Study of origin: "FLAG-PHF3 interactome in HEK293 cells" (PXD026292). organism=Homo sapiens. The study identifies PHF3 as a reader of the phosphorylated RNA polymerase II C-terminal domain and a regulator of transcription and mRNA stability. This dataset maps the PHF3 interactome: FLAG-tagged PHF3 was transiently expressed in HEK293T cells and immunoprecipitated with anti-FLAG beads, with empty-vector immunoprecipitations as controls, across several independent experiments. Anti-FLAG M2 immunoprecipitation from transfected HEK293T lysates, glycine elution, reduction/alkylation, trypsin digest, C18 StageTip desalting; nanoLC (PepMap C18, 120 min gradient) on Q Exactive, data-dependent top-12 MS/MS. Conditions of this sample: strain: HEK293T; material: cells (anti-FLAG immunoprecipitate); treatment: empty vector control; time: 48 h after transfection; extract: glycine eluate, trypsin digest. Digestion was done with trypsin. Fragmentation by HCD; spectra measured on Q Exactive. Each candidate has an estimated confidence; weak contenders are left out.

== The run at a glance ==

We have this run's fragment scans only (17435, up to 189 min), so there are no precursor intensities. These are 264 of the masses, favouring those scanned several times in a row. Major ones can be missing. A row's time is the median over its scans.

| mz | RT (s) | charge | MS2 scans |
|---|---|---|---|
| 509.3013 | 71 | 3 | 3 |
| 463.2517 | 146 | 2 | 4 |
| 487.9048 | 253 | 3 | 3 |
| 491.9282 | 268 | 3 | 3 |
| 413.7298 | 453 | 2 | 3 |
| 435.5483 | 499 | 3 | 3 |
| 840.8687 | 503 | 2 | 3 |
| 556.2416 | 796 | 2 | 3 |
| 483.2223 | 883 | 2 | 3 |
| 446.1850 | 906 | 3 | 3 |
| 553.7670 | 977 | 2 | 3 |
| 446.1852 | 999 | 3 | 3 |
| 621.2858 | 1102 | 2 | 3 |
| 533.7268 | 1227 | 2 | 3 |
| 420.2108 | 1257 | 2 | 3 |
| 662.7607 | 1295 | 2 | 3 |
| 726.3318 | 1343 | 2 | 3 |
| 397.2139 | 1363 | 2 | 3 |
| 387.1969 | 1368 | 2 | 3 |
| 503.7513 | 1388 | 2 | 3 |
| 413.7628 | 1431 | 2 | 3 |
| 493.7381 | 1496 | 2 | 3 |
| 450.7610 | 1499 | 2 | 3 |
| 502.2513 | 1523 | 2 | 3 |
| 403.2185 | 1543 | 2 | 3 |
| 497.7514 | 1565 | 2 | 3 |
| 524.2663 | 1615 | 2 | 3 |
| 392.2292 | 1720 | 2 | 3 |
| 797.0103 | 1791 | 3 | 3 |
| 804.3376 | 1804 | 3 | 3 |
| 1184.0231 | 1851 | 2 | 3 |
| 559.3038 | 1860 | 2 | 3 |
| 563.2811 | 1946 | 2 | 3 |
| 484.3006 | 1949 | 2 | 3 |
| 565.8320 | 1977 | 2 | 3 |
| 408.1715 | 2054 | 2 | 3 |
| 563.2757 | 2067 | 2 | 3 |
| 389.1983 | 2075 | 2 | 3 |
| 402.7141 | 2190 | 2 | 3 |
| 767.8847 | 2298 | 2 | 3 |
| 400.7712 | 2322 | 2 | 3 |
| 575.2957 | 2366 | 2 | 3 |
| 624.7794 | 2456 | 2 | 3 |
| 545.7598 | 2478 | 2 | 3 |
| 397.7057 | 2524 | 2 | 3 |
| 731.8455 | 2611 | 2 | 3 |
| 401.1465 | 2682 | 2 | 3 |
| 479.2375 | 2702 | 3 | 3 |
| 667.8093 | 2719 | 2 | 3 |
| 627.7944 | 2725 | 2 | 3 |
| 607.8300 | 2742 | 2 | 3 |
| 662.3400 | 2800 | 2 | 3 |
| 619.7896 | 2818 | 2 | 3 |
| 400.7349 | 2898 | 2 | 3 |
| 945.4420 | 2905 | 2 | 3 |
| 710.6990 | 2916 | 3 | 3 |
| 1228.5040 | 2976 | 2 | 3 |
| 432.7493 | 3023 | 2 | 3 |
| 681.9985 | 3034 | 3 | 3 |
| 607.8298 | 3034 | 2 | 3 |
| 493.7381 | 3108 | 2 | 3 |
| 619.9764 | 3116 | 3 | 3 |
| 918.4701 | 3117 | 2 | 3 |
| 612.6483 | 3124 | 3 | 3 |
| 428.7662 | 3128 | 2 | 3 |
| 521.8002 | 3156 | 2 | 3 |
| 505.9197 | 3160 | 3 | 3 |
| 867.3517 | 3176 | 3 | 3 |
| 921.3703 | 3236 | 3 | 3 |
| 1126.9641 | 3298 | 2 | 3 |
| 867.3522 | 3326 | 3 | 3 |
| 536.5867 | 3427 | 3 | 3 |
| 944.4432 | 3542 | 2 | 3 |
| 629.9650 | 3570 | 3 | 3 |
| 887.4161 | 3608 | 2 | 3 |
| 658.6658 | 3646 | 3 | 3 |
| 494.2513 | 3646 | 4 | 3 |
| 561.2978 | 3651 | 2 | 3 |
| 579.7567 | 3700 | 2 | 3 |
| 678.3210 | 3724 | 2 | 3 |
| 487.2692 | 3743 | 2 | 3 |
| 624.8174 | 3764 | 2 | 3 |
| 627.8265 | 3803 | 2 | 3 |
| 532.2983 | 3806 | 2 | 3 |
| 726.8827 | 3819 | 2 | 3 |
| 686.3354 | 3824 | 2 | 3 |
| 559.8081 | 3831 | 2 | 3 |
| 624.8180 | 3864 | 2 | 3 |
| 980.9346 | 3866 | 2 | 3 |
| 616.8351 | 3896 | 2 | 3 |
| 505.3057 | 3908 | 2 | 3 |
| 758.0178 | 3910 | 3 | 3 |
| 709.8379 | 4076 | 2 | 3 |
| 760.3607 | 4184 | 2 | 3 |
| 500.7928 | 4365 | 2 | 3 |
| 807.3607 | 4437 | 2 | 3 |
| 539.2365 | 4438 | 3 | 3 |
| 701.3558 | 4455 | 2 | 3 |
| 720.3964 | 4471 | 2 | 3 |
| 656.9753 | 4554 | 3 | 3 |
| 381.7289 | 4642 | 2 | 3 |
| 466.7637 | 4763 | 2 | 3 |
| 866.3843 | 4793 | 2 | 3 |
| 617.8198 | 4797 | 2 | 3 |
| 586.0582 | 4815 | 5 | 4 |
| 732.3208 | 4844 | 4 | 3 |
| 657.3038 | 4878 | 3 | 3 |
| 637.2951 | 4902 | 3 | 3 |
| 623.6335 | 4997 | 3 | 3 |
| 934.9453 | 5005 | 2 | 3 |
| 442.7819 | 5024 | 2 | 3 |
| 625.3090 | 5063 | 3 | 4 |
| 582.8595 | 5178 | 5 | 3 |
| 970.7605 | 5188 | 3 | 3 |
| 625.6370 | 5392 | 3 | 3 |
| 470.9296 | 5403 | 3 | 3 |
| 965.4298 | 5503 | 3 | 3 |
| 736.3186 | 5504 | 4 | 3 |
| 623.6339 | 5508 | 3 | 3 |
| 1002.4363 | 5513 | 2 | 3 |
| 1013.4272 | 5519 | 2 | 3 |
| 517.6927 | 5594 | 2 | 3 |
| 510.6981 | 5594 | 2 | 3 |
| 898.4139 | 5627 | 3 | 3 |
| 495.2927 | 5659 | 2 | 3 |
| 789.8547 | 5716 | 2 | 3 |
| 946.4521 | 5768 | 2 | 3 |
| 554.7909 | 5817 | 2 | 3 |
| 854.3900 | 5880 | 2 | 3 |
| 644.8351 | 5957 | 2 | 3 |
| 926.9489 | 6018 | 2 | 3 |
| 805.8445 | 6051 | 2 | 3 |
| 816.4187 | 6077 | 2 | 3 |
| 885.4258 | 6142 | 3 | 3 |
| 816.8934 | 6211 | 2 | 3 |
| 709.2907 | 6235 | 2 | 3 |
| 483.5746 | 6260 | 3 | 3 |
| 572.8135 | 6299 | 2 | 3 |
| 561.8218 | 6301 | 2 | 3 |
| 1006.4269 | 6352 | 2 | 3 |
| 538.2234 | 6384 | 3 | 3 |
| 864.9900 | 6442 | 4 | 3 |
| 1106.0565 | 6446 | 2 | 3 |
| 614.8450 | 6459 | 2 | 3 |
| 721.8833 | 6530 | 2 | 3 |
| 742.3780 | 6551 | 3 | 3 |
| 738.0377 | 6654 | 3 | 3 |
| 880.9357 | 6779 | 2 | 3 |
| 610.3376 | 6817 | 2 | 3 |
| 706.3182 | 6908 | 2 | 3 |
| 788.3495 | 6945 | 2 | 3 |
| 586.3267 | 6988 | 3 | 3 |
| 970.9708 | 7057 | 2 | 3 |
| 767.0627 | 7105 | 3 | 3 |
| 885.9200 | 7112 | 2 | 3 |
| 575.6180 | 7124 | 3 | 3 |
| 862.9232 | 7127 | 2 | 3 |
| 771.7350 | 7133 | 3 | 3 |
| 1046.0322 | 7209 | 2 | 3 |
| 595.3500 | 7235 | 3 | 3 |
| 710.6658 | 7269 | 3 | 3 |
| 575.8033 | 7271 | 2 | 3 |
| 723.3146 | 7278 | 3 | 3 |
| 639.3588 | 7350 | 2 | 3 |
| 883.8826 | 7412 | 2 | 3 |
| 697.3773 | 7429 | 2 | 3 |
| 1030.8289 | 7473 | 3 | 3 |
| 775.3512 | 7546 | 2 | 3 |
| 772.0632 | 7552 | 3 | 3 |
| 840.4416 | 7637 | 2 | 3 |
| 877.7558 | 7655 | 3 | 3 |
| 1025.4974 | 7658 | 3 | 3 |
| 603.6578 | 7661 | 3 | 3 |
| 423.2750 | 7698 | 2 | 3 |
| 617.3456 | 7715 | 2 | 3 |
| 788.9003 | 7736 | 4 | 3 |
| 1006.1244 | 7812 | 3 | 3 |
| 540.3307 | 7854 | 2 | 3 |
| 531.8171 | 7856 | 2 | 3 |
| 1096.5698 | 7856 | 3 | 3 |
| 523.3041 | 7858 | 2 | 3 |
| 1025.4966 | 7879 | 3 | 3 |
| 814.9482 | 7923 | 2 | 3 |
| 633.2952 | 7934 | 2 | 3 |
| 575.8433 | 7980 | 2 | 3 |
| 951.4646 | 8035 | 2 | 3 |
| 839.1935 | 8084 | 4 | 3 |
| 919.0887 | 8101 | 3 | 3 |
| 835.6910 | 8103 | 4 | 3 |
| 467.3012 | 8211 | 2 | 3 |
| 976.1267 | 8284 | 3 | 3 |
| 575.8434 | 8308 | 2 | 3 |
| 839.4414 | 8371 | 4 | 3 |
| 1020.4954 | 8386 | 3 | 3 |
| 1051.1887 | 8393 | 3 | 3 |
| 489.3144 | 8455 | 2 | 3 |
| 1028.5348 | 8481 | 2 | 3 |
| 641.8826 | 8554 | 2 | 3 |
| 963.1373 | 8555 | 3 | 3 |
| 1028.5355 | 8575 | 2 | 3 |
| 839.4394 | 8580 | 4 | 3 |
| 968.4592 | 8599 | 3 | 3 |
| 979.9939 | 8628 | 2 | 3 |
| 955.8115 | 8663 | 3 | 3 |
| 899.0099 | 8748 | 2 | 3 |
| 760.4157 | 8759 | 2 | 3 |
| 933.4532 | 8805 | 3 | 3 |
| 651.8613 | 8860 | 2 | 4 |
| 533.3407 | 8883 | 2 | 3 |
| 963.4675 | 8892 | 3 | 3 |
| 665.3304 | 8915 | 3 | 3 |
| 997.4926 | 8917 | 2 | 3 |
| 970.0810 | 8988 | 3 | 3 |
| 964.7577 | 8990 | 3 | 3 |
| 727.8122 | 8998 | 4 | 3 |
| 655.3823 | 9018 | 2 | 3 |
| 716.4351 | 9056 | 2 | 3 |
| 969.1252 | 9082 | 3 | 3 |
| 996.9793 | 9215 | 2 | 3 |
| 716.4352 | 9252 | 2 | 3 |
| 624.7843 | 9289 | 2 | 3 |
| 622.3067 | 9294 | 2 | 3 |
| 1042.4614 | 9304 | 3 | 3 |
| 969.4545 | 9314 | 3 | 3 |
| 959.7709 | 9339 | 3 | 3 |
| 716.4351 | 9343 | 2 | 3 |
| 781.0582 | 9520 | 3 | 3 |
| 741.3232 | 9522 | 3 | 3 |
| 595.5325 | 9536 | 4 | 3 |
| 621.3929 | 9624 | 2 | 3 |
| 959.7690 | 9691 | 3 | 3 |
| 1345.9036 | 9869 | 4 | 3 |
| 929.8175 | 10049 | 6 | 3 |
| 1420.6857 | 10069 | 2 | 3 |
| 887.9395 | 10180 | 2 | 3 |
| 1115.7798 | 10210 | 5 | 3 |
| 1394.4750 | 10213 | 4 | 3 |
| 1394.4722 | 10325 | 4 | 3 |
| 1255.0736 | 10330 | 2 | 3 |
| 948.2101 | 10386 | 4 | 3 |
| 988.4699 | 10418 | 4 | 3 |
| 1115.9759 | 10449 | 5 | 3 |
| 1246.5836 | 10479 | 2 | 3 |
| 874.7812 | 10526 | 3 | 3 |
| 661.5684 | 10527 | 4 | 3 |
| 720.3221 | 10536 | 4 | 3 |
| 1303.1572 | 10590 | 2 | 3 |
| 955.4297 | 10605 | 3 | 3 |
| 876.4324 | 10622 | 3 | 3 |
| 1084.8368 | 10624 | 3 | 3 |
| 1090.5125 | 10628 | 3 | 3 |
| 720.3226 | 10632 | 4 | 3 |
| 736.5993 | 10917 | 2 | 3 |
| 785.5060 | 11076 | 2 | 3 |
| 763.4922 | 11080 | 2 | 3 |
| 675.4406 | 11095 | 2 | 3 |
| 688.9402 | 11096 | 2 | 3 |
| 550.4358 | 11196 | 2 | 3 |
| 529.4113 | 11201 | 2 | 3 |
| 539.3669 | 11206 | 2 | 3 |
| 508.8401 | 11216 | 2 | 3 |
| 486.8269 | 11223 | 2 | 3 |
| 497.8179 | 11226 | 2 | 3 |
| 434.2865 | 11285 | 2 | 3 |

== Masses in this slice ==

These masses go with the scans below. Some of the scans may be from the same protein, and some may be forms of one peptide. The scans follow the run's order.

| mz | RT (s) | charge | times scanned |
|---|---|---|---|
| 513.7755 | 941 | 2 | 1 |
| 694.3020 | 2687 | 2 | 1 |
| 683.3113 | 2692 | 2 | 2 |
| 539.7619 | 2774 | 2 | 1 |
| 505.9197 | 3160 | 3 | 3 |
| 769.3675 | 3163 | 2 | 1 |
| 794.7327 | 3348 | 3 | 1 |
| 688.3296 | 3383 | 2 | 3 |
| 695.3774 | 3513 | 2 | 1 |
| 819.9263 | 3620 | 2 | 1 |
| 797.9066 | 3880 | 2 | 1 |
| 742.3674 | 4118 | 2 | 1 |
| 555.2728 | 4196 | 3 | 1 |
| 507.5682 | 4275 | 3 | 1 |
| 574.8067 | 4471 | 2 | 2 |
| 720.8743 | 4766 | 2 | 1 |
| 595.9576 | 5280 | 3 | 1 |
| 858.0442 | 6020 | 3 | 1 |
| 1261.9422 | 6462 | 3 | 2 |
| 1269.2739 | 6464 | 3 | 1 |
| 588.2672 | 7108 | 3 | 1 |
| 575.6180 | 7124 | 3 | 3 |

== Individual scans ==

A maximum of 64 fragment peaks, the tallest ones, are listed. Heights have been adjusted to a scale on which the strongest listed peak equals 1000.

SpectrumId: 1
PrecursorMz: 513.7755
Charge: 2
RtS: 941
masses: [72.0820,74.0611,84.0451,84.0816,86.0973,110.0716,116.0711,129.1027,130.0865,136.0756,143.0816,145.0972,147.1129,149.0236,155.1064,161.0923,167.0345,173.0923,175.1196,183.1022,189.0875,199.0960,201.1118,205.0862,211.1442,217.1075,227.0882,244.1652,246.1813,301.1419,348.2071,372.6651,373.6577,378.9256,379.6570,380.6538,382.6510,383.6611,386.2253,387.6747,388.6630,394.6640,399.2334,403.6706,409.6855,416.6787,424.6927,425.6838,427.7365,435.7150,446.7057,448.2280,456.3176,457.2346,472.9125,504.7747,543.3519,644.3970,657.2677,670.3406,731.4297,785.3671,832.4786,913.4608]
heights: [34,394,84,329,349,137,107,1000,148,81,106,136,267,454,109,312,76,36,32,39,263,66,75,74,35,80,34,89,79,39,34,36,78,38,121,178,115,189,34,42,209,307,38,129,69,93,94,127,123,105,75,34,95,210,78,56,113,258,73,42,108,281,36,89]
Fragment annotation: no assignments
Top candidate: no peptide assigned

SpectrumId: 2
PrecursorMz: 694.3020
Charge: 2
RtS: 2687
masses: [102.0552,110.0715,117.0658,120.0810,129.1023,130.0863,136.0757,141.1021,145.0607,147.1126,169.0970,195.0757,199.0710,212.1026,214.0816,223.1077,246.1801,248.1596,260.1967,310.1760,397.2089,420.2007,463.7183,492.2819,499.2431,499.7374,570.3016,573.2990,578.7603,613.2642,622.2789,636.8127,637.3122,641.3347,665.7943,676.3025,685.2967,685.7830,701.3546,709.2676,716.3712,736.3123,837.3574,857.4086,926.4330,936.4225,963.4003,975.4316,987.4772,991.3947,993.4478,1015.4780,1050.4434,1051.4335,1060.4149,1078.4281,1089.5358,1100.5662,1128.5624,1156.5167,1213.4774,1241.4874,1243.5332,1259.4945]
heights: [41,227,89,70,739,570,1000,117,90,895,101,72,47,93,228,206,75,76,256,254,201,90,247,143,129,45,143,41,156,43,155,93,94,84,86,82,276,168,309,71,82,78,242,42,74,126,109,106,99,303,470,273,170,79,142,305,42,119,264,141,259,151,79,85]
Fragment annotation: a2 at 117.0658, y1-H2O at 129.1023, y1-NH3 at 130.0863, imm Y at 136.0757, b2 at 145.0607, y1 at 147.1126, b3-H2O at 214.0816, y2 at 310.1760, y3 at 397.2089, y10++ at 578.7603, y11-H2O++ at 613.2642, y11++ at 622.2789, y12++ at 665.7943, parent-H2O++ at 685.2967, parent-NH3++ at 685.7830, y6 at 736.3123, y7 at 837.3574, y8 at 936.4225, a10 at 963.4003, y9-H2O at 975.4316, b10 at 991.3947, y9 at 993.4478, b11-H2O at 1060.4149, b11 at 1078.4281, y10 at 1156.5167, b12 at 1241.4874, y11 at 1243.5332
Top candidate: GSSYGVTSTESYK plus a sodium ion in place of a proton (+21.982 Da), site not determined (0.90)
From: RNA-binding protein 10 (RBM10, P98175)

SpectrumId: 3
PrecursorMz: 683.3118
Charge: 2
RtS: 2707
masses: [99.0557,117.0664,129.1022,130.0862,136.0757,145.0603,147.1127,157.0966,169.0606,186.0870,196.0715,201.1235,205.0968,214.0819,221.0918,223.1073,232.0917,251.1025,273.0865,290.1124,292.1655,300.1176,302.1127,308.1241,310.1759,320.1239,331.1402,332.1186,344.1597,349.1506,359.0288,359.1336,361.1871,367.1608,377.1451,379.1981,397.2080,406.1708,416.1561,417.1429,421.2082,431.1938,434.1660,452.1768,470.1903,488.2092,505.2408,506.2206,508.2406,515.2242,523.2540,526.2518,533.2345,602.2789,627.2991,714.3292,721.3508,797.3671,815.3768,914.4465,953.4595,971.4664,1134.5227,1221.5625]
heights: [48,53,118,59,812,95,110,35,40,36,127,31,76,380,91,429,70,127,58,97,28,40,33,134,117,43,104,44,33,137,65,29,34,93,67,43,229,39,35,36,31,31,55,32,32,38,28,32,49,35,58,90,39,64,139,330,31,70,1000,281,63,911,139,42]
Against scan 2, the neutral mass is about 21.98 Da lighter. Shared peaks include scan 2's b2, y1, y2 and y3. Shifted by that mass: that scan's y6 to 714.3292, y7 to 815.3768, y8 to 914.4465, y9 to 971.4664, y10 to 1134.5227.
Fragment annotation: a2 at 117.0664, y1-H2O at 129.1022, y1-NH3 at 130.0862, imm Y at 136.0757, b2 at 145.0603, y1 at 147.1127, int(GV) at 157.0966, int(VT) at 201.1235, b3-H2O at 214.0819, int(YG) at 221.0918, int(SY-CO) at 223.1073, b3 at 232.0917, int(SY) at 251.1025, int(SYG-H2O) at 290.1124, y2-H2O at 292.1655, int(SYG) at 308.1241, y2 at 310.1759, b4-H2O at 377.1451, y3-H2O at 379.1981, y3 at 397.2080, int(YGVT) at 421.2082, b5-H2O at 434.1660, b5 at 452.1768, y4-H2O at 508.2406, y4 at 526.2518, b6-H2O at 533.2345, y11-H2O++ at 602.2789, y5 at 627.2991, y6 at 714.3292, y7-H2O at 797.3671, y7 at 815.3768, y8 at 914.4465, y9-H2O at 953.4595, y9 at 971.4664, y10 at 1134.5227, y11 at 1221.5625
Top candidate: GSSYGVTSTESYK (0.99)
From: RNA-binding protein 10 (RBM10, P98175)

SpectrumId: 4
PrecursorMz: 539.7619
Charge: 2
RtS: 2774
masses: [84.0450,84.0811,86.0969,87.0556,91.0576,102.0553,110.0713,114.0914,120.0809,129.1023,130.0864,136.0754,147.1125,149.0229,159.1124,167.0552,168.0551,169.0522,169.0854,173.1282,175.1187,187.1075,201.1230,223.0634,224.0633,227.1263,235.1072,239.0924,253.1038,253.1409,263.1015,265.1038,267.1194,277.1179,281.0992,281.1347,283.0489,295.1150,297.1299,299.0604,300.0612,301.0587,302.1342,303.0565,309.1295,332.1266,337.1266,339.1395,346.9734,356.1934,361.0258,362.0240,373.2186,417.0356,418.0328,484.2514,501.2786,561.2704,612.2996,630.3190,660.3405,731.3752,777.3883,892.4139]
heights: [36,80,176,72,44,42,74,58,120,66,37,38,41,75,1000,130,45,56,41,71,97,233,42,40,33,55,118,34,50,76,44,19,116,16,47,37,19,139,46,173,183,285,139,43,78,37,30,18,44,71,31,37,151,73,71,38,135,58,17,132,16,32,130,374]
Fragment annotation: imm E-H2O at 84.0450, imm E at 102.0553, imm F at 120.0809, a2 at 159.1124, y1 at 175.1187, b2 at 187.1075, int(DF-CO) at 235.1072, int(DF) at 263.1015, int(FE) at 277.1179, b3 at 302.1342, y3-NH3 at 356.1934, y3 at 373.2186, y4-NH3 at 484.2514, y4 at 501.2786, y5 at 630.3190, y6 at 777.3883, y7 at 892.4139
Top candidate: SVDFEQPTR (0.99)
From: RNA-binding protein 10 (RBM10, P98175)

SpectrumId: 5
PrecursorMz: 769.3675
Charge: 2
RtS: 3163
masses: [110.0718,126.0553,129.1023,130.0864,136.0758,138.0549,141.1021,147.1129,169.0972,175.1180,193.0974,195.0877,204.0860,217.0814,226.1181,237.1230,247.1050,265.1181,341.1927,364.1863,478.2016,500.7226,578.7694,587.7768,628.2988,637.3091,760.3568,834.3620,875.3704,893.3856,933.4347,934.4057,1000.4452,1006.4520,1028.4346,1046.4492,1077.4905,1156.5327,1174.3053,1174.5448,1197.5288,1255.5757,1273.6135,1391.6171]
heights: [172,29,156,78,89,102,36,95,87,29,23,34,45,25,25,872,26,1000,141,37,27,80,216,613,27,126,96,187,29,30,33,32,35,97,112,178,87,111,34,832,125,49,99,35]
Fragment annotation: imm H at 110.0718, y1-H2O at 129.1023, y1-NH3 at 130.0864, imm Y at 136.0758, int(PA-CO) at 141.1021, y1 at 147.1129, int(PA) at 169.0972, int(GH) at 195.0877, a2 at 237.1230, b2-H2O at 247.1050, b2 at 265.1181, y3 at 341.1927, b3 at 364.1863, y4 at 478.2016, y11-H2O++ at 578.7694, y11++ at 587.7768, y12-H2O++ at 628.2988, y12++ at 637.3091, parent-H2O++ at 760.3568, y9 at 1006.4520, y10 at 1077.4905, y11-H2O at 1156.5327, y11 at 1174.5448, b11 at 1197.5288, y12 at 1273.6135, b13 at 1391.6171
Top candidate: TYVPALEQSADGHK plus a sodium ion in place of a proton (+21.982 Da), site not determined (0.90)
From: RNA-binding protein 10 (RBM10, P98175)

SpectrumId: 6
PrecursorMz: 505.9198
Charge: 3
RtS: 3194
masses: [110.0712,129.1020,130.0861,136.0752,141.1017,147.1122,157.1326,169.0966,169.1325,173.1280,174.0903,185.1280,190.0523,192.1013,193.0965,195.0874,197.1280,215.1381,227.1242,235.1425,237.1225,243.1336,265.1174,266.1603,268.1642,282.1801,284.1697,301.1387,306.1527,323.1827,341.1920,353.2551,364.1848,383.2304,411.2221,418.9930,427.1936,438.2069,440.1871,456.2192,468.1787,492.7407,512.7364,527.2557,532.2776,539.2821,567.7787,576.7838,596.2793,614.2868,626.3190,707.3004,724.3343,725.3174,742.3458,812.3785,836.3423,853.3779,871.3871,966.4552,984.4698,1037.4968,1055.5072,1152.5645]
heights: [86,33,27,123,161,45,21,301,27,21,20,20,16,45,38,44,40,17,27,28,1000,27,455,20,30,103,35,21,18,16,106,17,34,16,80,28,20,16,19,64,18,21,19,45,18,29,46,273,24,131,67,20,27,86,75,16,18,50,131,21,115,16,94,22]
Compared with scan 5, this peptide measures about 21.98 Da lighter. Shared peaks include scan 5's b2, b3, y1 and y3. Moved by the same mass, divided by the ion's charge: that scan's y4 to 456.2192, y9 to 984.4698, y10 to 1055.5072, y11 to 1152.5645, y11++ to 576.7838.
Fragment annotation: imm H at 110.0712, y1-H2O at 129.1020, y1-NH3 at 130.0861, imm Y at 136.0752, int(PA-CO) at 141.1017, y1 at 147.1122, int(AL-CO) at 157.1326, int(PA) at 169.0966, int(VP-CO) at 169.1325, int(AL) at 185.1280, int(GH) at 195.0874, int(VP) at 197.1280, int(LE-CO) at 215.1381, a2 at 237.1225, int(LE) at 243.1336, b2 at 265.1174, y2-H2O at 266.1603, int(VPA) at 268.1642, int(PAL) at 282.1801, y2 at 284.1697, y3-H2O at 323.1827, y3 at 341.1920, b3 at 364.1848, int(PALE) at 411.2221, y8-H2O++ at 427.1936, y4-H2O at 438.2069, y4 at 456.2192, y9++ at 492.7407, y5 at 527.2557, b5 at 532.2776, int(PALEQ) at 539.2821, y11-H2O++ at 567.7787, y11++ at 576.7838, y6-H2O at 596.2793, y6 at 614.2868, y12++ at 626.3190, y7-H2O at 724.3343, y7-NH3 at 725.3174, y7 at 742.3458, y8-H2O at 853.3779, y8 at 871.3871, y9-H2O at 966.4552, y9 at 984.4698, y10-H2O at 1037.4968, y10 at 1055.5072, y11 at 1152.5645
Top candidate: TYVPALEQSADGHK (0.99)
From: RNA-binding protein 10 (RBM10, P98175)

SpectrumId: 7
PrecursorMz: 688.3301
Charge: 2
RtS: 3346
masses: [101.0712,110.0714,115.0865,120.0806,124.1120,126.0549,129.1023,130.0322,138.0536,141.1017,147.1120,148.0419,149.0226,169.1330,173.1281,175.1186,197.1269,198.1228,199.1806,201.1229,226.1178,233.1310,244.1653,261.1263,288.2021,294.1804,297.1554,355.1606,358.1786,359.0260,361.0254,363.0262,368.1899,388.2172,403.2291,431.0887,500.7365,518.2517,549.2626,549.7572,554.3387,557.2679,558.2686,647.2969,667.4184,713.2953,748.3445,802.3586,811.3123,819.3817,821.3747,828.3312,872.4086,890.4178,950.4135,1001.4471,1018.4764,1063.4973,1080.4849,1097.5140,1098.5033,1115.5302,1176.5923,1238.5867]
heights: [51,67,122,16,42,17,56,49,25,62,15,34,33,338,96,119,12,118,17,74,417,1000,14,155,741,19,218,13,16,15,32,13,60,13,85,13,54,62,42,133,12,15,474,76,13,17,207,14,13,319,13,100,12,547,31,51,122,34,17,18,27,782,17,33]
Fragment annotation: imm Q at 101.0712, y1 at 175.1186, b2-CH4SO at 197.1269, int(PQ-CO) at 198.1228, int(PQ) at 226.1178, a2 at 233.1310, b2 at 261.1263, y2 at 288.2021, b3-CH4SO at 294.1804, int(PQA) at 297.1554, b3 at 358.1786, int(PQAA) at 368.1899, y3 at 403.2291, y9-H2O++ at 500.7365, y4 at 518.2517, y10-H2O++ at 549.2626, y10-NH3++ at 549.7572, b5 at 557.2679, y10++ at 558.2686, y5 at 647.2969, y6 at 748.3445, y7-NH3 at 802.3586, y7 at 819.3817, y8-H2O at 872.4086, y8 at 890.4178, y9-NH3 at 1001.4471, y9 at 1018.4764, y10-H2O at 1097.5140, y10-NH3 at 1098.5033, y10 at 1115.5302
Top candidate: M[Oxidation]LPQAATEDDIR (0.99)
From: RNA-binding protein 10 (RBM10, P98175)

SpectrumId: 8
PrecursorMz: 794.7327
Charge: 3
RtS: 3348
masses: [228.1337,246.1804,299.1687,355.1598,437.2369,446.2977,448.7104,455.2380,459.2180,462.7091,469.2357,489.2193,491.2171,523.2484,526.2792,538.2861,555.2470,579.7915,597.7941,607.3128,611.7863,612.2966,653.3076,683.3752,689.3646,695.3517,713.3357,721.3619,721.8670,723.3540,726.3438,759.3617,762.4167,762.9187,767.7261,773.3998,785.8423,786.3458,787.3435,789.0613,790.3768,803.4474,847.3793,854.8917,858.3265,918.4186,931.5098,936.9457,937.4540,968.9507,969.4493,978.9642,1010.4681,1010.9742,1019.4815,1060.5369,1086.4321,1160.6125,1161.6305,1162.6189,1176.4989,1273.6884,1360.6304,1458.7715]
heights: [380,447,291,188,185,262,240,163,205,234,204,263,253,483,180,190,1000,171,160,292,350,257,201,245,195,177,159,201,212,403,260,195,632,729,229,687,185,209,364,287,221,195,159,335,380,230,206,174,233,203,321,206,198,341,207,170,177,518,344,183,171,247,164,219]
Fragment annotation: y2 at 246.1804, int(GQI) at 299.1687, y4 at 446.2977, b9++ at 462.7091, b5 at 489.2193, b10++ at 491.2171, b11++ at 555.2470, b12++ at 611.7863, b13-H2O++ at 653.3076, b8-CH4SO at 723.3540, b14++ at 726.3438, parent-CH4SO+++ at 773.3998, b8 at 787.3435, parent-NH3+++ at 789.0613, b15++ at 790.3768, y7 at 803.4474, b16++ at 854.8917, y8 at 931.5098, b18++ at 968.9507, b18++ isotope at 969.4493, b19-H2O++ at 1010.4681, b19-NH3++ at 1010.9742, b19++ at 1019.4815, y10 at 1160.6125, y11 at 1273.6884, y13 at 1458.7715
Top candidate: RGAGM[Oxidation]P[Oxidation]GQHGQITQQELDTVVK (0.70) or something else (0.30)
From: Protein ERGIC-53 (LMAN1, P49257), if the peptide is right

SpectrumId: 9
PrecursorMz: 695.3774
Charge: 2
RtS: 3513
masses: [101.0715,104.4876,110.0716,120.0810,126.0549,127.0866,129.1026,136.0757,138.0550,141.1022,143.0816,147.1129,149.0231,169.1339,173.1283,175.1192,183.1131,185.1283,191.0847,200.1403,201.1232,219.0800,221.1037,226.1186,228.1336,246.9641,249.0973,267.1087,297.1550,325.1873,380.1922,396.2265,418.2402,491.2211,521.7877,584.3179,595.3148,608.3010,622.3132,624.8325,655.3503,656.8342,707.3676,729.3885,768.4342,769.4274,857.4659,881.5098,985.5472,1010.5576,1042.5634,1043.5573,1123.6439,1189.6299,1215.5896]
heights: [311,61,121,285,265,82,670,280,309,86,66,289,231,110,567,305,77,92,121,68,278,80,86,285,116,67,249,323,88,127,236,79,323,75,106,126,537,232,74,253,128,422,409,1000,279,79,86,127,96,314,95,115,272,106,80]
Fragment annotation: imm Q at 101.0715, imm H at 110.0716, y1 at 175.1192, b2-H2O at 249.0973, b2 at 267.1087, b3 at 380.1922, b4-H2O at 491.2211, y5 at 584.3179, b5 at 622.3132, y6 at 655.3503, y7 at 768.4342, y8 at 881.5098, y9 at 1010.5576, y10 at 1123.6439
Top candidate: EHIEIIAPSPQR (0.99)
From: Eukaryotic translation initiation factor 2-alpha kinase 3 (EIF2AK3, Q9NZJ5)

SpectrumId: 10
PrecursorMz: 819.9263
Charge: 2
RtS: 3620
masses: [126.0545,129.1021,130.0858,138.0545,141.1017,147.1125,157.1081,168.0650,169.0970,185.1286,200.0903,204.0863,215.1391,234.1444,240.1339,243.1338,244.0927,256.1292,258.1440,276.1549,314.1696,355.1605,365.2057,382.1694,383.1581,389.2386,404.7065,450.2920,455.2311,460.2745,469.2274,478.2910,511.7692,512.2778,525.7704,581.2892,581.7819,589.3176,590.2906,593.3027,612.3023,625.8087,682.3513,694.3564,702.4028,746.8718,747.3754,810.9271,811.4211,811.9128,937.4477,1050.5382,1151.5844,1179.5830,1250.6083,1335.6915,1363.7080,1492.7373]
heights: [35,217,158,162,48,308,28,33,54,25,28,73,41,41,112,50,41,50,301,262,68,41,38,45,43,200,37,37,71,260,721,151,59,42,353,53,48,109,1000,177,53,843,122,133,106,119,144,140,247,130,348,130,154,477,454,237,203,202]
Fragment annotation: y1-H2O at 129.1021, y1-NH3 at 130.0858, y1 at 147.1125, int(AL) at 185.1286, int(EL-CO) at 215.1391, int(EL) at 243.1338, int(EN) at 244.0927, y2-H2O at 258.1440, y2 at 276.1549, int(LEA) at 314.1696, b3 at 365.2057, y3 at 389.2386, b7++ at 404.7065, a4 at 450.2920, y4 at 460.2745, b8++ at 469.2274, b4 at 478.2910, b9++ at 525.7704, y10++ at 581.2892, b10-NH3++ at 581.7819, y5 at 589.3176, b10++ at 590.2906, b11++ at 625.8087, b12++ at 682.3513, b6 at 694.3564, y6 at 702.4028, b13++ at 746.8718, b13++ isotope at 747.3754, parent-H2O++ at 810.9271, b8 at 937.4477, b9 at 1050.5382, a10 at 1151.5844, b10 at 1179.5830, b11 at 1250.6083, b13 at 1492.7373
Top candidate: RAHLSENELEALEK (0.99)
From: RNA-binding protein 10 (RBM10, P98175)

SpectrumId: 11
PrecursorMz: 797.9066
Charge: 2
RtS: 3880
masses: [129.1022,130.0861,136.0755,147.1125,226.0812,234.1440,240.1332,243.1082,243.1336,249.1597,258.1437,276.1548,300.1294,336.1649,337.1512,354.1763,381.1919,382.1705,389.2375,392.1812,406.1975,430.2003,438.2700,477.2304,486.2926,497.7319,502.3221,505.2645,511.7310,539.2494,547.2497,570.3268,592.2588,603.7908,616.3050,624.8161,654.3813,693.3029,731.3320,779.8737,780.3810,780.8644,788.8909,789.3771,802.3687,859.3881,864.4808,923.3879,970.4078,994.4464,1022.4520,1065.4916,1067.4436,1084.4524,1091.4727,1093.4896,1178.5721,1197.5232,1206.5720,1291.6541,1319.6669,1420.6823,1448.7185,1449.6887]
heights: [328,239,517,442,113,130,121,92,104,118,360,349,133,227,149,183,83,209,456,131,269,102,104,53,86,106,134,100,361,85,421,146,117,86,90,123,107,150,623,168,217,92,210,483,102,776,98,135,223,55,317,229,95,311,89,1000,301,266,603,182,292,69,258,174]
Fragment annotation: y1-H2O at 129.1022, y1-NH3 at 130.0861, imm Y at 136.0755, y1 at 147.1125, int(LE) at 243.1336, y2-H2O at 258.1437, y2 at 276.1548, y3 at 389.2375, b9++ at 430.2003, y4 at 502.3221, b10++ at 511.7310, b11++ at 547.2497, b12++ at 603.7908, b6 at 616.3050, b7 at 731.3320, b8 at 802.3687, b9 at 859.3881, y8 at 864.4808, b10 at 1022.4520, a11 at 1065.4916, b11 at 1093.4896, a12 at 1178.5721, b12 at 1206.5720, y13-H2O at 1291.6541, b13 at 1319.6669, y14-H2O at 1420.6823
Top candidate: RESATADAGYAILEK (0.99)
From: RNA-binding protein 10 (RBM10, P98175)

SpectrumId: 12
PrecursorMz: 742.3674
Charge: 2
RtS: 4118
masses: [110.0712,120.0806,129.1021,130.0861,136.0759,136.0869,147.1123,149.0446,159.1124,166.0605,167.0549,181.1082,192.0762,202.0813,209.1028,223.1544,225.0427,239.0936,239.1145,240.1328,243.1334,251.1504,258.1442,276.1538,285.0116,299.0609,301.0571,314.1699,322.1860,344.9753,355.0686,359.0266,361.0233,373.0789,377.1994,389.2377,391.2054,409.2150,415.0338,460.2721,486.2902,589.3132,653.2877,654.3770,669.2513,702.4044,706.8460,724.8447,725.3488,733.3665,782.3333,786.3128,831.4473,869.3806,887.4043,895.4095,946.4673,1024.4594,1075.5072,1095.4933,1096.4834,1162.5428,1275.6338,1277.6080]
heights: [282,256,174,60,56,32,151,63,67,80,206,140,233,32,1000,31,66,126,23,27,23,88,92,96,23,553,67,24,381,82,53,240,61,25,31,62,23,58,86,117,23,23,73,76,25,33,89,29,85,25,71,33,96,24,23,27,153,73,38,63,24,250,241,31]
Against scan 10, this peptide measures about 155.12 Da lighter. Recurring here: that scan's y1, y2, y3, y4, y5 and y6. Shifted by that mass: that scan's b8 to 782.3333 (b7 here), b9 to 895.4095 (b8 here), b10 to 1024.4594 (b9 here), b11 to 1095.4933 (b10 here).
Fragment annotation: imm H at 110.0712, y1-H2O at 129.1021, y1-NH3 at 130.0861, y1 at 147.1123, a2 at 181.1082, b2 at 209.1028, int(HL-CO) at 223.1544, int(EL) at 243.1334, int(HL) at 251.1504, y2-H2O at 258.1442, y2 at 276.1538, int(LEA) at 314.1699, b3 at 322.1860, y3 at 389.2377, b4-H2O at 391.2054, b4 at 409.2150, y4 at 460.2721, y5 at 589.3132, b6 at 653.2877, y6 at 702.4044, y12++ at 706.8460, parent-H2O++ at 733.3665, b7 at 782.3333, y7 at 831.4473, b8 at 895.4095, y8 at 946.4673, b9 at 1024.4594, y9 at 1075.5072, b10 at 1095.4933, y10 at 1162.5428, y11 at 1275.6338
Top candidate: AHLSEN[Deamidated]ELEALEK (0.99)
From: RNA-binding protein 10 (RBM10, P98175)

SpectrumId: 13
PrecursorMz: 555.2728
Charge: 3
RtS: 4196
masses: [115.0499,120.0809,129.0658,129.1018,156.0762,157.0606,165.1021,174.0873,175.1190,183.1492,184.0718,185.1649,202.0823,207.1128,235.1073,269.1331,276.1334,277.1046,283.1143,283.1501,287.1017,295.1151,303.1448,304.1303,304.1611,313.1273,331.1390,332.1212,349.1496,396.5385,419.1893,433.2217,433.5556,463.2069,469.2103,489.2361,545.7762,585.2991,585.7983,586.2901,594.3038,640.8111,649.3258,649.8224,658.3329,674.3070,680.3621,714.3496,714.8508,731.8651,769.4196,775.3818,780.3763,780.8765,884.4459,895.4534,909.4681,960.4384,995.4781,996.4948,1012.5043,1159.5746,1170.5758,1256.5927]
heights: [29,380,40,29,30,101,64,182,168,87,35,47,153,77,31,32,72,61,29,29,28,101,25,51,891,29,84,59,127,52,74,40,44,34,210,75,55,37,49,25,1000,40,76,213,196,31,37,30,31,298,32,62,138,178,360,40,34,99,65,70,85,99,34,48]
Fragment annotation: imm F at 120.0809, a2 at 174.0873, y1 at 175.1190, b2-H2O at 184.0718, b2 at 202.0823, int(SF-CO) at 207.1128, int(SF) at 235.1073, int(FQ) at 276.1334, y2 at 304.1611, b3-H2O at 331.1390, b3-NH3 at 332.1212, b3 at 349.1496, y3 at 419.1893, y8++ at 489.2361, y9++ at 545.7762, y10-H2O++ at 585.2991, y10-H2O++ isotope at 585.7983, y10++ at 594.3038, y11-H2O++ at 649.3258, y11-NH3++ at 649.8224, y11++ at 658.3329, y12++ at 731.8651, y13++ at 775.3818, y8-NH3 at 960.4384, y10-NH3 at 1170.5758
Top candidate: NSFQPISSLRDDER (0.99)
From: RNA-binding protein 10 (RBM10, P98175)

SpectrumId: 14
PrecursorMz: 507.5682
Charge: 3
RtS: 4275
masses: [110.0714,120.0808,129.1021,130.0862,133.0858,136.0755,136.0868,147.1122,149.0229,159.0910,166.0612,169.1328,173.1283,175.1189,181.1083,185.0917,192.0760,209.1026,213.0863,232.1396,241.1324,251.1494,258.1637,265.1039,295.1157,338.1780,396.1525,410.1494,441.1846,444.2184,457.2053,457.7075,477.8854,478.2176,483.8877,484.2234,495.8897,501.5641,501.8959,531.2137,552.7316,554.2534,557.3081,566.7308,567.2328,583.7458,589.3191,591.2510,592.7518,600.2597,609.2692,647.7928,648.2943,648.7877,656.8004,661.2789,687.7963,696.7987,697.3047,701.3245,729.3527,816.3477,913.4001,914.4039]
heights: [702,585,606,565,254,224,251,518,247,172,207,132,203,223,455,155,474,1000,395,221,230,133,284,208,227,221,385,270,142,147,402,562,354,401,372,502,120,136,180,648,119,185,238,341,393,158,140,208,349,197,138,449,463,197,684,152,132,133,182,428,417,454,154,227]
Against scan 12, this peptide measures about 36.96 Da heavier. Recurring here: scan 12's b2, y1 and y5.
Fragment annotation: imm H at 110.0714, y1-H2O at 129.1021, y1-NH3 at 130.0862, y1 at 147.1122, a2 at 181.1083, b2 at 209.1026, b7++ at 410.1494, y12+++ at 483.8877, y12+++ isotope at 484.2234, parent-H2O+++ at 501.5641, parent-NH3+++ at 501.8959, b9++ at 531.2137, b10++ at 566.7308, b10++ isotope at 567.2328, y5 at 589.3191, y10-H2O++ at 591.2510, y10++ at 600.2597, y11-H2O++ at 647.7928, y11-NH3++ at 648.2943, y11++ at 656.8004, b12++ at 687.7963
Top candidate: AHLSENELEALEK with a calcium ion in place of two protons (+37.947 Da) (unlocalised) (0.90)
From: RNA-binding protein 10 (RBM10, P98175)

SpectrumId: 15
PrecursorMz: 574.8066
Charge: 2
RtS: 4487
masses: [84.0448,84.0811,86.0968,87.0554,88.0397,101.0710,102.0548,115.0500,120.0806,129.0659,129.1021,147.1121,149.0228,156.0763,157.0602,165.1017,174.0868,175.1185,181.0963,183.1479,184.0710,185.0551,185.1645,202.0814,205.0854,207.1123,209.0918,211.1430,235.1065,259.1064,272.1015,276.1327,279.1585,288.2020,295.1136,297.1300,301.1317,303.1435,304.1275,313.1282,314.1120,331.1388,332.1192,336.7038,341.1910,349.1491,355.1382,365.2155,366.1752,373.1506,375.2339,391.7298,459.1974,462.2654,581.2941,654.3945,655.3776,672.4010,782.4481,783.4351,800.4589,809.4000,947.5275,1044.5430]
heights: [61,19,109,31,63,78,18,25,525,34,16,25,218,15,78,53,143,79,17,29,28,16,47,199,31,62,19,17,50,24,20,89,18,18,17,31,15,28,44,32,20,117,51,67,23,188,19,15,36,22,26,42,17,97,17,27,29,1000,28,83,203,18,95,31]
Against scan 13, this peptide measures about 515.20 Da lighter. The peaks in common include scan 13's b2, b3 and y1. Moved by the same mass, divided by the ion's charge: that scan's y10++ to 336.7038 (y6++ here).
Fragment annotation: imm Q-NH3 at 84.0448, imm L/I at 86.0968, a1 at 87.0554, imm Q at 101.0710, imm F at 120.0806, a2 at 174.0868, y1 at 175.1185, int(PI-CO) at 183.1479, b2-H2O at 184.0710, b2-NH3 at 185.0551, b2 at 202.0814, int(SF-CO) at 207.1123, int(PI) at 211.1430, int(SF) at 235.1065, int(FQ) at 276.1327, y2 at 288.2020, b3-H2O at 331.1388, b3-NH3 at 332.1192, y6++ at 336.7038, b3 at 349.1491, y3 at 375.2339, y7-H2O++ at 391.7298, b4-H2O at 459.1974, y4 at 462.2654, y6-H2O at 654.3945, y6-NH3 at 655.3776, y6 at 672.4010, y7-H2O at 782.4481, y7-NH3 at 783.4351, y7 at 800.4589, y8 at 947.5275
Top candidate: NSFQPISSLR (0.99)
From: RNA-binding protein 10 (RBM10, P98175)

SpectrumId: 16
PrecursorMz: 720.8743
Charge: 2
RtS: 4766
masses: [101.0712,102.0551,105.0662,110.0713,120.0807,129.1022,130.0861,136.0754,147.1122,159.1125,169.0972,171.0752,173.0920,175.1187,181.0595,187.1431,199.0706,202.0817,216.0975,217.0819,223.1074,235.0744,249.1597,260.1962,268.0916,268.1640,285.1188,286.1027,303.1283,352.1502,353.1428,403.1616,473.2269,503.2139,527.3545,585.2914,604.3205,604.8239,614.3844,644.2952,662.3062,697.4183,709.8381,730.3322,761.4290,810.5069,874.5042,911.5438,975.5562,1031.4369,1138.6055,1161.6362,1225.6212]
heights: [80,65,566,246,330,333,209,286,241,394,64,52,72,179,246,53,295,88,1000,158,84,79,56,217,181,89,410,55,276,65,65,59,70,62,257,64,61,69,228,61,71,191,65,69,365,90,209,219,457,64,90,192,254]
Fragment annotation: imm Q at 101.0712, y1-H2O at 129.1022, y1-NH3 at 130.0861, imm Y at 136.0754, y1 at 147.1122, int(PA) at 169.0972, b2-NH3 at 199.0706, b2 at 216.0975, int(M[Oxidation]S) at 235.0744, y2 at 260.1962, int(PAV) at 268.1640, b3-H2O at 285.1188, b3-NH3 at 286.1027, b3 at 303.1283, int(SYT) at 352.1502, int(M[Oxidation]SPA) at 403.1616, y5 at 527.3545, y11-H2O++ at 604.3205, y11-H2O++ isotope at 604.8239, y6 at 614.3844, b6-H2O at 662.3062, y7-CH4SO at 697.4183, y7 at 761.4290, y8-CH4SO at 810.5069, y8 at 874.5042, y9 at 975.5562, y10 at 1138.6055
Top candidate: SQSYTIM[Oxidation]SPAVLK (0.99)
From: RNA-binding protein 10 (RBM10, P98175)

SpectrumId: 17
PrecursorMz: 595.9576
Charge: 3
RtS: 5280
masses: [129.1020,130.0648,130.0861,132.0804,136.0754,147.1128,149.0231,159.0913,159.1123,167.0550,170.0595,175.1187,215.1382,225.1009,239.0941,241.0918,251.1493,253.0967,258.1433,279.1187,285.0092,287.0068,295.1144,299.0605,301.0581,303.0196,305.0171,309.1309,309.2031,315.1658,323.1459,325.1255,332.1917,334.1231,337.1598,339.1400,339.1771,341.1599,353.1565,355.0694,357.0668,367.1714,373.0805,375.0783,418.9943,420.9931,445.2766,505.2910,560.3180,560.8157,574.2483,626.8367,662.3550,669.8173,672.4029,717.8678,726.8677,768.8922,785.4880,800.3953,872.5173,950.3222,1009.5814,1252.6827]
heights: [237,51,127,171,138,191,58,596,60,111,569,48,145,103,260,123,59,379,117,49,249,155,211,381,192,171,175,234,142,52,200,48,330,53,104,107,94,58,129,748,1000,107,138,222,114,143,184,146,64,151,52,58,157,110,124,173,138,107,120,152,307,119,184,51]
Fragment annotation: y1-H2O at 129.1020, y1-NH3 at 130.0861, y1 at 147.1128, imm W at 159.0913, y2-NH3 at 258.1433, y3-NH3 at 315.1658, y3 at 332.1917, b2 at 334.1231, int(QHS) at 353.1565, y4 at 445.2766, y9++ at 505.2910, y10-H2O++ at 560.3180, y10-NH3++ at 560.8157, y11++ at 626.8367, y12++ at 662.3550, y6 at 672.4029, y13-H2O++ at 717.8678, y13++ at 726.8677, y7 at 785.4880, y14++ at 800.3953, y8 at 872.5173, y9 at 1009.5814, y11 at 1252.6827
Top candidate: WM[Oxidation]EAN[Deamidated]QHSLNILGQK (0.85) or WM[Oxidation]EANQ[Deamidated]HSLNILGQK (0.10)
The site of the modification is ambiguous.
From: RNA-binding protein 10 (RBM10, P98175)

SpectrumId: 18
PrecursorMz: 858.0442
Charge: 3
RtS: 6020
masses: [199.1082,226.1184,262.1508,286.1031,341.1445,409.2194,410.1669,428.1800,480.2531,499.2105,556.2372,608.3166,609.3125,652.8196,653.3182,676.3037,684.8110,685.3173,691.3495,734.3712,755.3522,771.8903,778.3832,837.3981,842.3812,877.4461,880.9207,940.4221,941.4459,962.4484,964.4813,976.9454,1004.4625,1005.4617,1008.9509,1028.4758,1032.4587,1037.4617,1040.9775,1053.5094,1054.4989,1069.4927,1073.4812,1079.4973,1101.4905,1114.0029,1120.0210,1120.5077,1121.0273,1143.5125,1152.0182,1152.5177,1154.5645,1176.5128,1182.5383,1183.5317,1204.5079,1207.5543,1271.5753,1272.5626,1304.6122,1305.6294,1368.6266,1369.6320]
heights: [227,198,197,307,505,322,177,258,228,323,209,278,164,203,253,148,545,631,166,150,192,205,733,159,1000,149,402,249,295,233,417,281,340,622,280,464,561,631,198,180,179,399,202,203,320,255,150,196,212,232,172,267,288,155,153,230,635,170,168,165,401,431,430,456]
Fragment annotation: int(AGP) at 226.1184, y2 at 262.1508, int(PGAD) at 341.1445, y3 at 409.2194, b5-H2O at 410.1669, b5 at 428.1800, y4 at 480.2531, b6 at 499.2105, b7 at 556.2372, y5 at 608.3166, y13-CH4SO++ at 652.8196, y13-CH4SO++ isotope at 653.3182, y13-NH3++ at 676.3037, y13++ at 684.8110, y13++ isotope at 685.3173, y6-CH4SO at 691.3495, y6 at 755.3522, y7-CH4SO at 778.3832, y7 at 842.3812, y8 at 941.4459, y9-CH4SO at 964.4813, y19-CH4SO++ at 976.9454, y20-CH4SO++ at 1005.4617, y19++ at 1008.9509, y9 at 1028.4758, y20++ at 1037.4617, y22-CH4SO++ at 1069.4927, y22++ at 1101.4905, y23-CH4SO++ at 1120.0210, y10 at 1143.5125, y23++ at 1152.0182, y23++ isotope at 1152.5177, a13 at 1176.5128, b13 at 1204.5079, y12 at 1271.5753, y13 at 1368.6266, y13 isotope at 1369.6320
Top candidate: GDPTGAGPEASLEPGADSVSM[Oxidation]QAFSR with a sodium ion in place of a proton (+21.982 Da) (unlocalised) (0.90)
From: RNA-binding protein 10 (RBM10, P98175)

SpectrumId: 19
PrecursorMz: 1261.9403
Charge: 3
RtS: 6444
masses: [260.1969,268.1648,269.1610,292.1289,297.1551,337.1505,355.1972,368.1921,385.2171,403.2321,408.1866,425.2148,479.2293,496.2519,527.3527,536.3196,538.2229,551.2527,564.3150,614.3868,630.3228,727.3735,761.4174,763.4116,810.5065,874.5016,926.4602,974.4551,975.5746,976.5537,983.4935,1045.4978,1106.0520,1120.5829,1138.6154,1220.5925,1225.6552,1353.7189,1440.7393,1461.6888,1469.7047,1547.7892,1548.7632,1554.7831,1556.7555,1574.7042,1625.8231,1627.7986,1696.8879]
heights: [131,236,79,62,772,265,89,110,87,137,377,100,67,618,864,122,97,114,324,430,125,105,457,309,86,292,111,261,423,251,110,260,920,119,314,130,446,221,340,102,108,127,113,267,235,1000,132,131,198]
Compared with scan 16, the neutral mass is about 2343.07 Da heavier. The peaks in common include scan 16's y2, y5, y6, y7, y8 and y10.
Fragment annotation: y2 at 260.1969, int(PGI) at 268.1648, a3 at 269.1610, int(YQ) at 292.1289, b3 at 297.1551, b4-NH3 at 337.1505, int(SPAV) at 355.1972, b5-NH3 at 408.1866, b5 at 425.2148, b6-NH3 at 479.2293, b6 at 496.2519, y5 at 527.3527, y6 at 614.3868, y7 at 761.4174, b9 at 763.4116, y8-CH4SO at 810.5065, y8 at 874.5016, b10 at 926.4602, y19-NH3++ at 983.4935, y10 at 1138.6154, y11 at 1225.6552, y12 at 1353.7189, y13 at 1440.7393, b15 at 1469.7047, y14 at 1554.7831, y15 at 1625.8231
Top candidate: AQPGAAPGIYQQSAEASSSQGTAANSQSYTIM[Oxidation]SPAVLK (0.98)
From: RNA-binding protein 10 (RBM10, P98175)

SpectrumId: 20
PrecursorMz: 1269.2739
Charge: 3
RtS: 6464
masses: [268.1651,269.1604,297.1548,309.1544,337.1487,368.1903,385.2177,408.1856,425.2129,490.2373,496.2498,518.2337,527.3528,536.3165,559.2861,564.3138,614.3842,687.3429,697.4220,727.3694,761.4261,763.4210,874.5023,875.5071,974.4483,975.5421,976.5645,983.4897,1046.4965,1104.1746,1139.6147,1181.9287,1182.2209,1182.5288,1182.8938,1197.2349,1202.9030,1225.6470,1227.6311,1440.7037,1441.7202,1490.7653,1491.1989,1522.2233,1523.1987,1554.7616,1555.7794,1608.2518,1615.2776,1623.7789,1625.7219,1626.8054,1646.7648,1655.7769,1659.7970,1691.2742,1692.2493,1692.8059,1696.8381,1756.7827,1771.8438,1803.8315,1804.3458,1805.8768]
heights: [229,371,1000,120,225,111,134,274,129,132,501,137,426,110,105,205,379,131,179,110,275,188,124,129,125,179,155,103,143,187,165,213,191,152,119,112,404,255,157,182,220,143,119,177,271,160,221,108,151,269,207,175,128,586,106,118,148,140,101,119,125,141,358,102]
Fragment annotation: int(PGI) at 268.1651, a3 at 269.1604, b3 at 297.1548, b4-NH3 at 337.1487, b5-NH3 at 408.1856, b5 at 425.2129, b6 at 496.2498, y5 at 527.3528, int(PGIYQ) at 559.2861, y6 at 614.3842, int(PGIYQQ) at 687.3429, y7-CH4SO at 697.4220, y7 at 761.4261, b9 at 763.4210, y8 at 874.5023, y8 isotope at 875.5071, y9 at 975.5421, y19-NH3++ at 983.4897, y36+++ at 1202.9030, y11 at 1225.6470, y29++ at 1522.2233, y14 at 1554.7616, y32-CH4SO++ at 1623.7789, y32-H2O++ at 1646.7648, y32++ at 1655.7769, y33++ at 1691.2742, y16 at 1696.8381, y36-CH4SO++ at 1771.8438, y36++ at 1803.8315, y36++ isotope at 1804.3458
Top candidate: AQPGAAPGIYQQSAEASSSQGTAANSQSYTIM[Oxidation]SPAVLK with a sodium ion in place of a proton (+21.982 Da) (unlocalised) (0.40) or something else (0.60)
From: RNA-binding protein 10 (RBM10, P98175), if the peptide is right

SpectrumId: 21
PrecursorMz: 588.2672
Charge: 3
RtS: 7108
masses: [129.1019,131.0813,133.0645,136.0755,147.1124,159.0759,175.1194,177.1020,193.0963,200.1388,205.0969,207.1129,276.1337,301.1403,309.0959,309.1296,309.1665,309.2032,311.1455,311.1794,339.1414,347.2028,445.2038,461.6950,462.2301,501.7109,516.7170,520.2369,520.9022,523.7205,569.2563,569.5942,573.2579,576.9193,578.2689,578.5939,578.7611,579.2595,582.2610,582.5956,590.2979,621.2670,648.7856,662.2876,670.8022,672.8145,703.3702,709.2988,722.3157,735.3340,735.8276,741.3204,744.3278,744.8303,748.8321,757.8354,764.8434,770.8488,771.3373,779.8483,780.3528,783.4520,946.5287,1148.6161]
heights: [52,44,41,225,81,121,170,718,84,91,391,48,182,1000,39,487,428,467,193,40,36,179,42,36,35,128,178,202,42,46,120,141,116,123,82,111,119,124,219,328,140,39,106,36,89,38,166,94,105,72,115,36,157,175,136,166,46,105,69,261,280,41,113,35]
Fragment annotation: y1 at 175.1194, a2 at 177.1020, b2 at 205.0969, b3 at 276.1337, y3 at 347.2028, y4-NH3 at 445.2038, y4 at 462.2301, y13+++ at 520.2369, y14+++ at 569.2563, y14+++ isotope at 569.5942, y5-NH3 at 573.2579, parent-H2O+++ at 582.2610, parent-NH3+++ at 582.5956, y5 at 590.2979, y10++ at 621.2670, y11-NH3++ at 662.2876, y11++ at 670.8022, y6 at 703.3702, y12-H2O++ at 735.3340, y12-NH3++ at 735.8276, b13++ at 744.3278, b13++ isotope at 744.8303, y13-H2O++ at 770.8488, y13-NH3++ at 771.3373, y13++ at 779.8483, y13++ isotope at 780.3528
Top candidate: GFAFVEFSHLQDATR with a calcium ion in place of two protons (+37.947 Da) (unlocalised) (0.90)
From: RNA-binding protein 10 (RBM10, P98175)

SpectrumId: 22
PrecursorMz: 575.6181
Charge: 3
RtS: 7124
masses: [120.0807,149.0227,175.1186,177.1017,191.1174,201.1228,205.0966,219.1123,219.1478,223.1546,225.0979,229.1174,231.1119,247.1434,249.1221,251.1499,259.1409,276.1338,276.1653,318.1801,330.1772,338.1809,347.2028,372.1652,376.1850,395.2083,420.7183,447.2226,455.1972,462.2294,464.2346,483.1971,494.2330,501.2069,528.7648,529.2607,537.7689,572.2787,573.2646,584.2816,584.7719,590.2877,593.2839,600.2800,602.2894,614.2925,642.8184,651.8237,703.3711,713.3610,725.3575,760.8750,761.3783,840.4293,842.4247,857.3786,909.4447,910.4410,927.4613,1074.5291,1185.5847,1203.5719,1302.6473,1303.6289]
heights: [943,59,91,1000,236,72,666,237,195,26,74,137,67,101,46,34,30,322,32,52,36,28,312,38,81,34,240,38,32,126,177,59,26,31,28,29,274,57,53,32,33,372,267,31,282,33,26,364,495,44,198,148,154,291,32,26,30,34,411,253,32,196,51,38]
Compared with scan 21, the neutral mass is about 37.95 Da lighter. Recurring here: scan 21's b2, b3, y1, y3, y4, y5 and y6. Shifted by that mass, divided by the ion's charge: that scan's y10++ to 602.2894, y11++ to 651.8237, y13++ to 760.8750.
Fragment annotation: imm F at 120.0807, y1 at 175.1186, a2 at 177.1017, int(FA-CO) at 191.1174, int(VE-CO) at 201.1228, b2 at 205.0966, int(FA) at 219.1123, int(FV-CO) at 219.1478, int(HL-CO) at 223.1546, int(SH) at 225.0979, int(VE) at 229.1174, int(FV) at 247.1434, int(HL) at 251.1499, y2-NH3 at 259.1409, b3 at 276.1338, y2 at 276.1653, int(AFV) at 318.1801, y3-NH3 at 330.1772, int(SHL) at 338.1809, y3 at 347.2028, int(FSH) at 372.1652, int(FVE) at 376.1850, y7++ at 420.7183, int(AFVE) at 447.2226, y4 at 462.2294, y8++ at 464.2346, int(HLQD) at 494.2330, int(EFSH) at 501.2069, y9-H2O++ at 528.7648, y9-NH3++ at 529.2607, y9++ at 537.7689, y5-H2O at 572.2787, y5-NH3 at 573.2646, y5 at 590.2877, y10-H2O++ at 593.2839, y10++ at 602.2894, y11-H2O++ at 642.8184, y11++ at 651.8237, y6 at 703.3711, y13++ at 760.8750, y13++ isotope at 761.3783, y7 at 840.4293, y8-H2O at 909.4447, y8-NH3 at 910.4410, y8 at 927.4613, y9 at 1074.5291, y10 at 1203.5719, y11 at 1302.6473
Top candidate: GFAFVEFSHLQDATR (0.99)
From: RNA-binding protein 10 (RBM10, P98175)

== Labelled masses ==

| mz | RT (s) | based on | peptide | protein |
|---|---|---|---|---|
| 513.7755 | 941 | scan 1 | unknown | - |
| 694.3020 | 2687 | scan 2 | GSSYGVTSTESYK plus a sodium ion in place of a proton (+21.982 Da), site not determined | RBM10 |
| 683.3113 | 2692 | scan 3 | GSSYGVTSTESYK | RBM10 |
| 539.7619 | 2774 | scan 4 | SVDFEQPTR | RBM10 |
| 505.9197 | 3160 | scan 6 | TYVPALEQSADGHK | RBM10 |
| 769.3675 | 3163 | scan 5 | TYVPALEQSADGHK and a sodium ion in place of a proton (+21.982 Da), position not fixed by the fragments | RBM10 |
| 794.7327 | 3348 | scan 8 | RGAGM[Oxidation]P[Oxidation]GQHGQITQQELDTVVK (uncertain) | LMAN1, if the peptide is right |
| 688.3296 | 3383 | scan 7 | M[Oxidation]LPQAATEDDIR | RBM10 |
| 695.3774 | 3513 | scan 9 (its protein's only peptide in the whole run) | EHIEIIAPSPQR | EIF2AK3 (rests on one peptide) |
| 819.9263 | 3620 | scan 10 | RAHLSENELEALEK | RBM10 |
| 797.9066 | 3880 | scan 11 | RESATADAGYAILEK | RBM10 |
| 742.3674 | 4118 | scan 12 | AHLSEN[Deamidated]ELEALEK | RBM10 |
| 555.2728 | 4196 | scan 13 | NSFQPISSLRDDER | RBM10 |
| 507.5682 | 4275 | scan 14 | AHLSENELEALEK plus a calcium ion in place of two protons (+37.947 Da), site not determined | RBM10 |
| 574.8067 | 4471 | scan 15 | NSFQPISSLR | RBM10 |
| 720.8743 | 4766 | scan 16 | SQSYTIM[Oxidation]SPAVLK | RBM10 |
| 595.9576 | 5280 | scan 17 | WM[Oxidation]EAN[Deamidated]QHSLNILGQK (site uncertain) | RBM10 |
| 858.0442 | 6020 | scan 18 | GDPTGAGPEASLEPGADSVSM[Oxidation]QAFSR, carrying a sodium ion in place of a proton (+21.982 Da) at an undetermined site | RBM10 |
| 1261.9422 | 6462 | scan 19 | AQPGAAPGIYQQSAEASSSQGTAANSQSYTIM[Oxidation]SPAVLK | RBM10 |
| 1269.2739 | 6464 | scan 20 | AQPGAAPGIYQQSAEASSSQGTAANSQSYTIM[Oxidation]SPAVLK plus a sodium ion in place of a proton (+21.982 Da), site not determined (only a guess) | RBM10, if the peptide is right |
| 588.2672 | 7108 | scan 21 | GFAFVEFSHLQDATR with a calcium ion in place of two protons (+37.947 Da) (unlocalised) | RBM10 |
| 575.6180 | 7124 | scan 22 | GFAFVEFSHLQDATR | RBM10 |

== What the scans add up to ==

- Scans 2, 3, 4, 5, 6, 7, 10, 11, 12, 13, 14, 15, 16, 17, 18, 19, 21 and 22: 14 peptides of RNA-binding protein 10 (RBM10, P98175). These scans cover residues 135-146, 172-201, 473-536, 614-627, 671-699, 793-806, 845-853 and 903-915 of its 930 residues. Scan 20 may belong here too.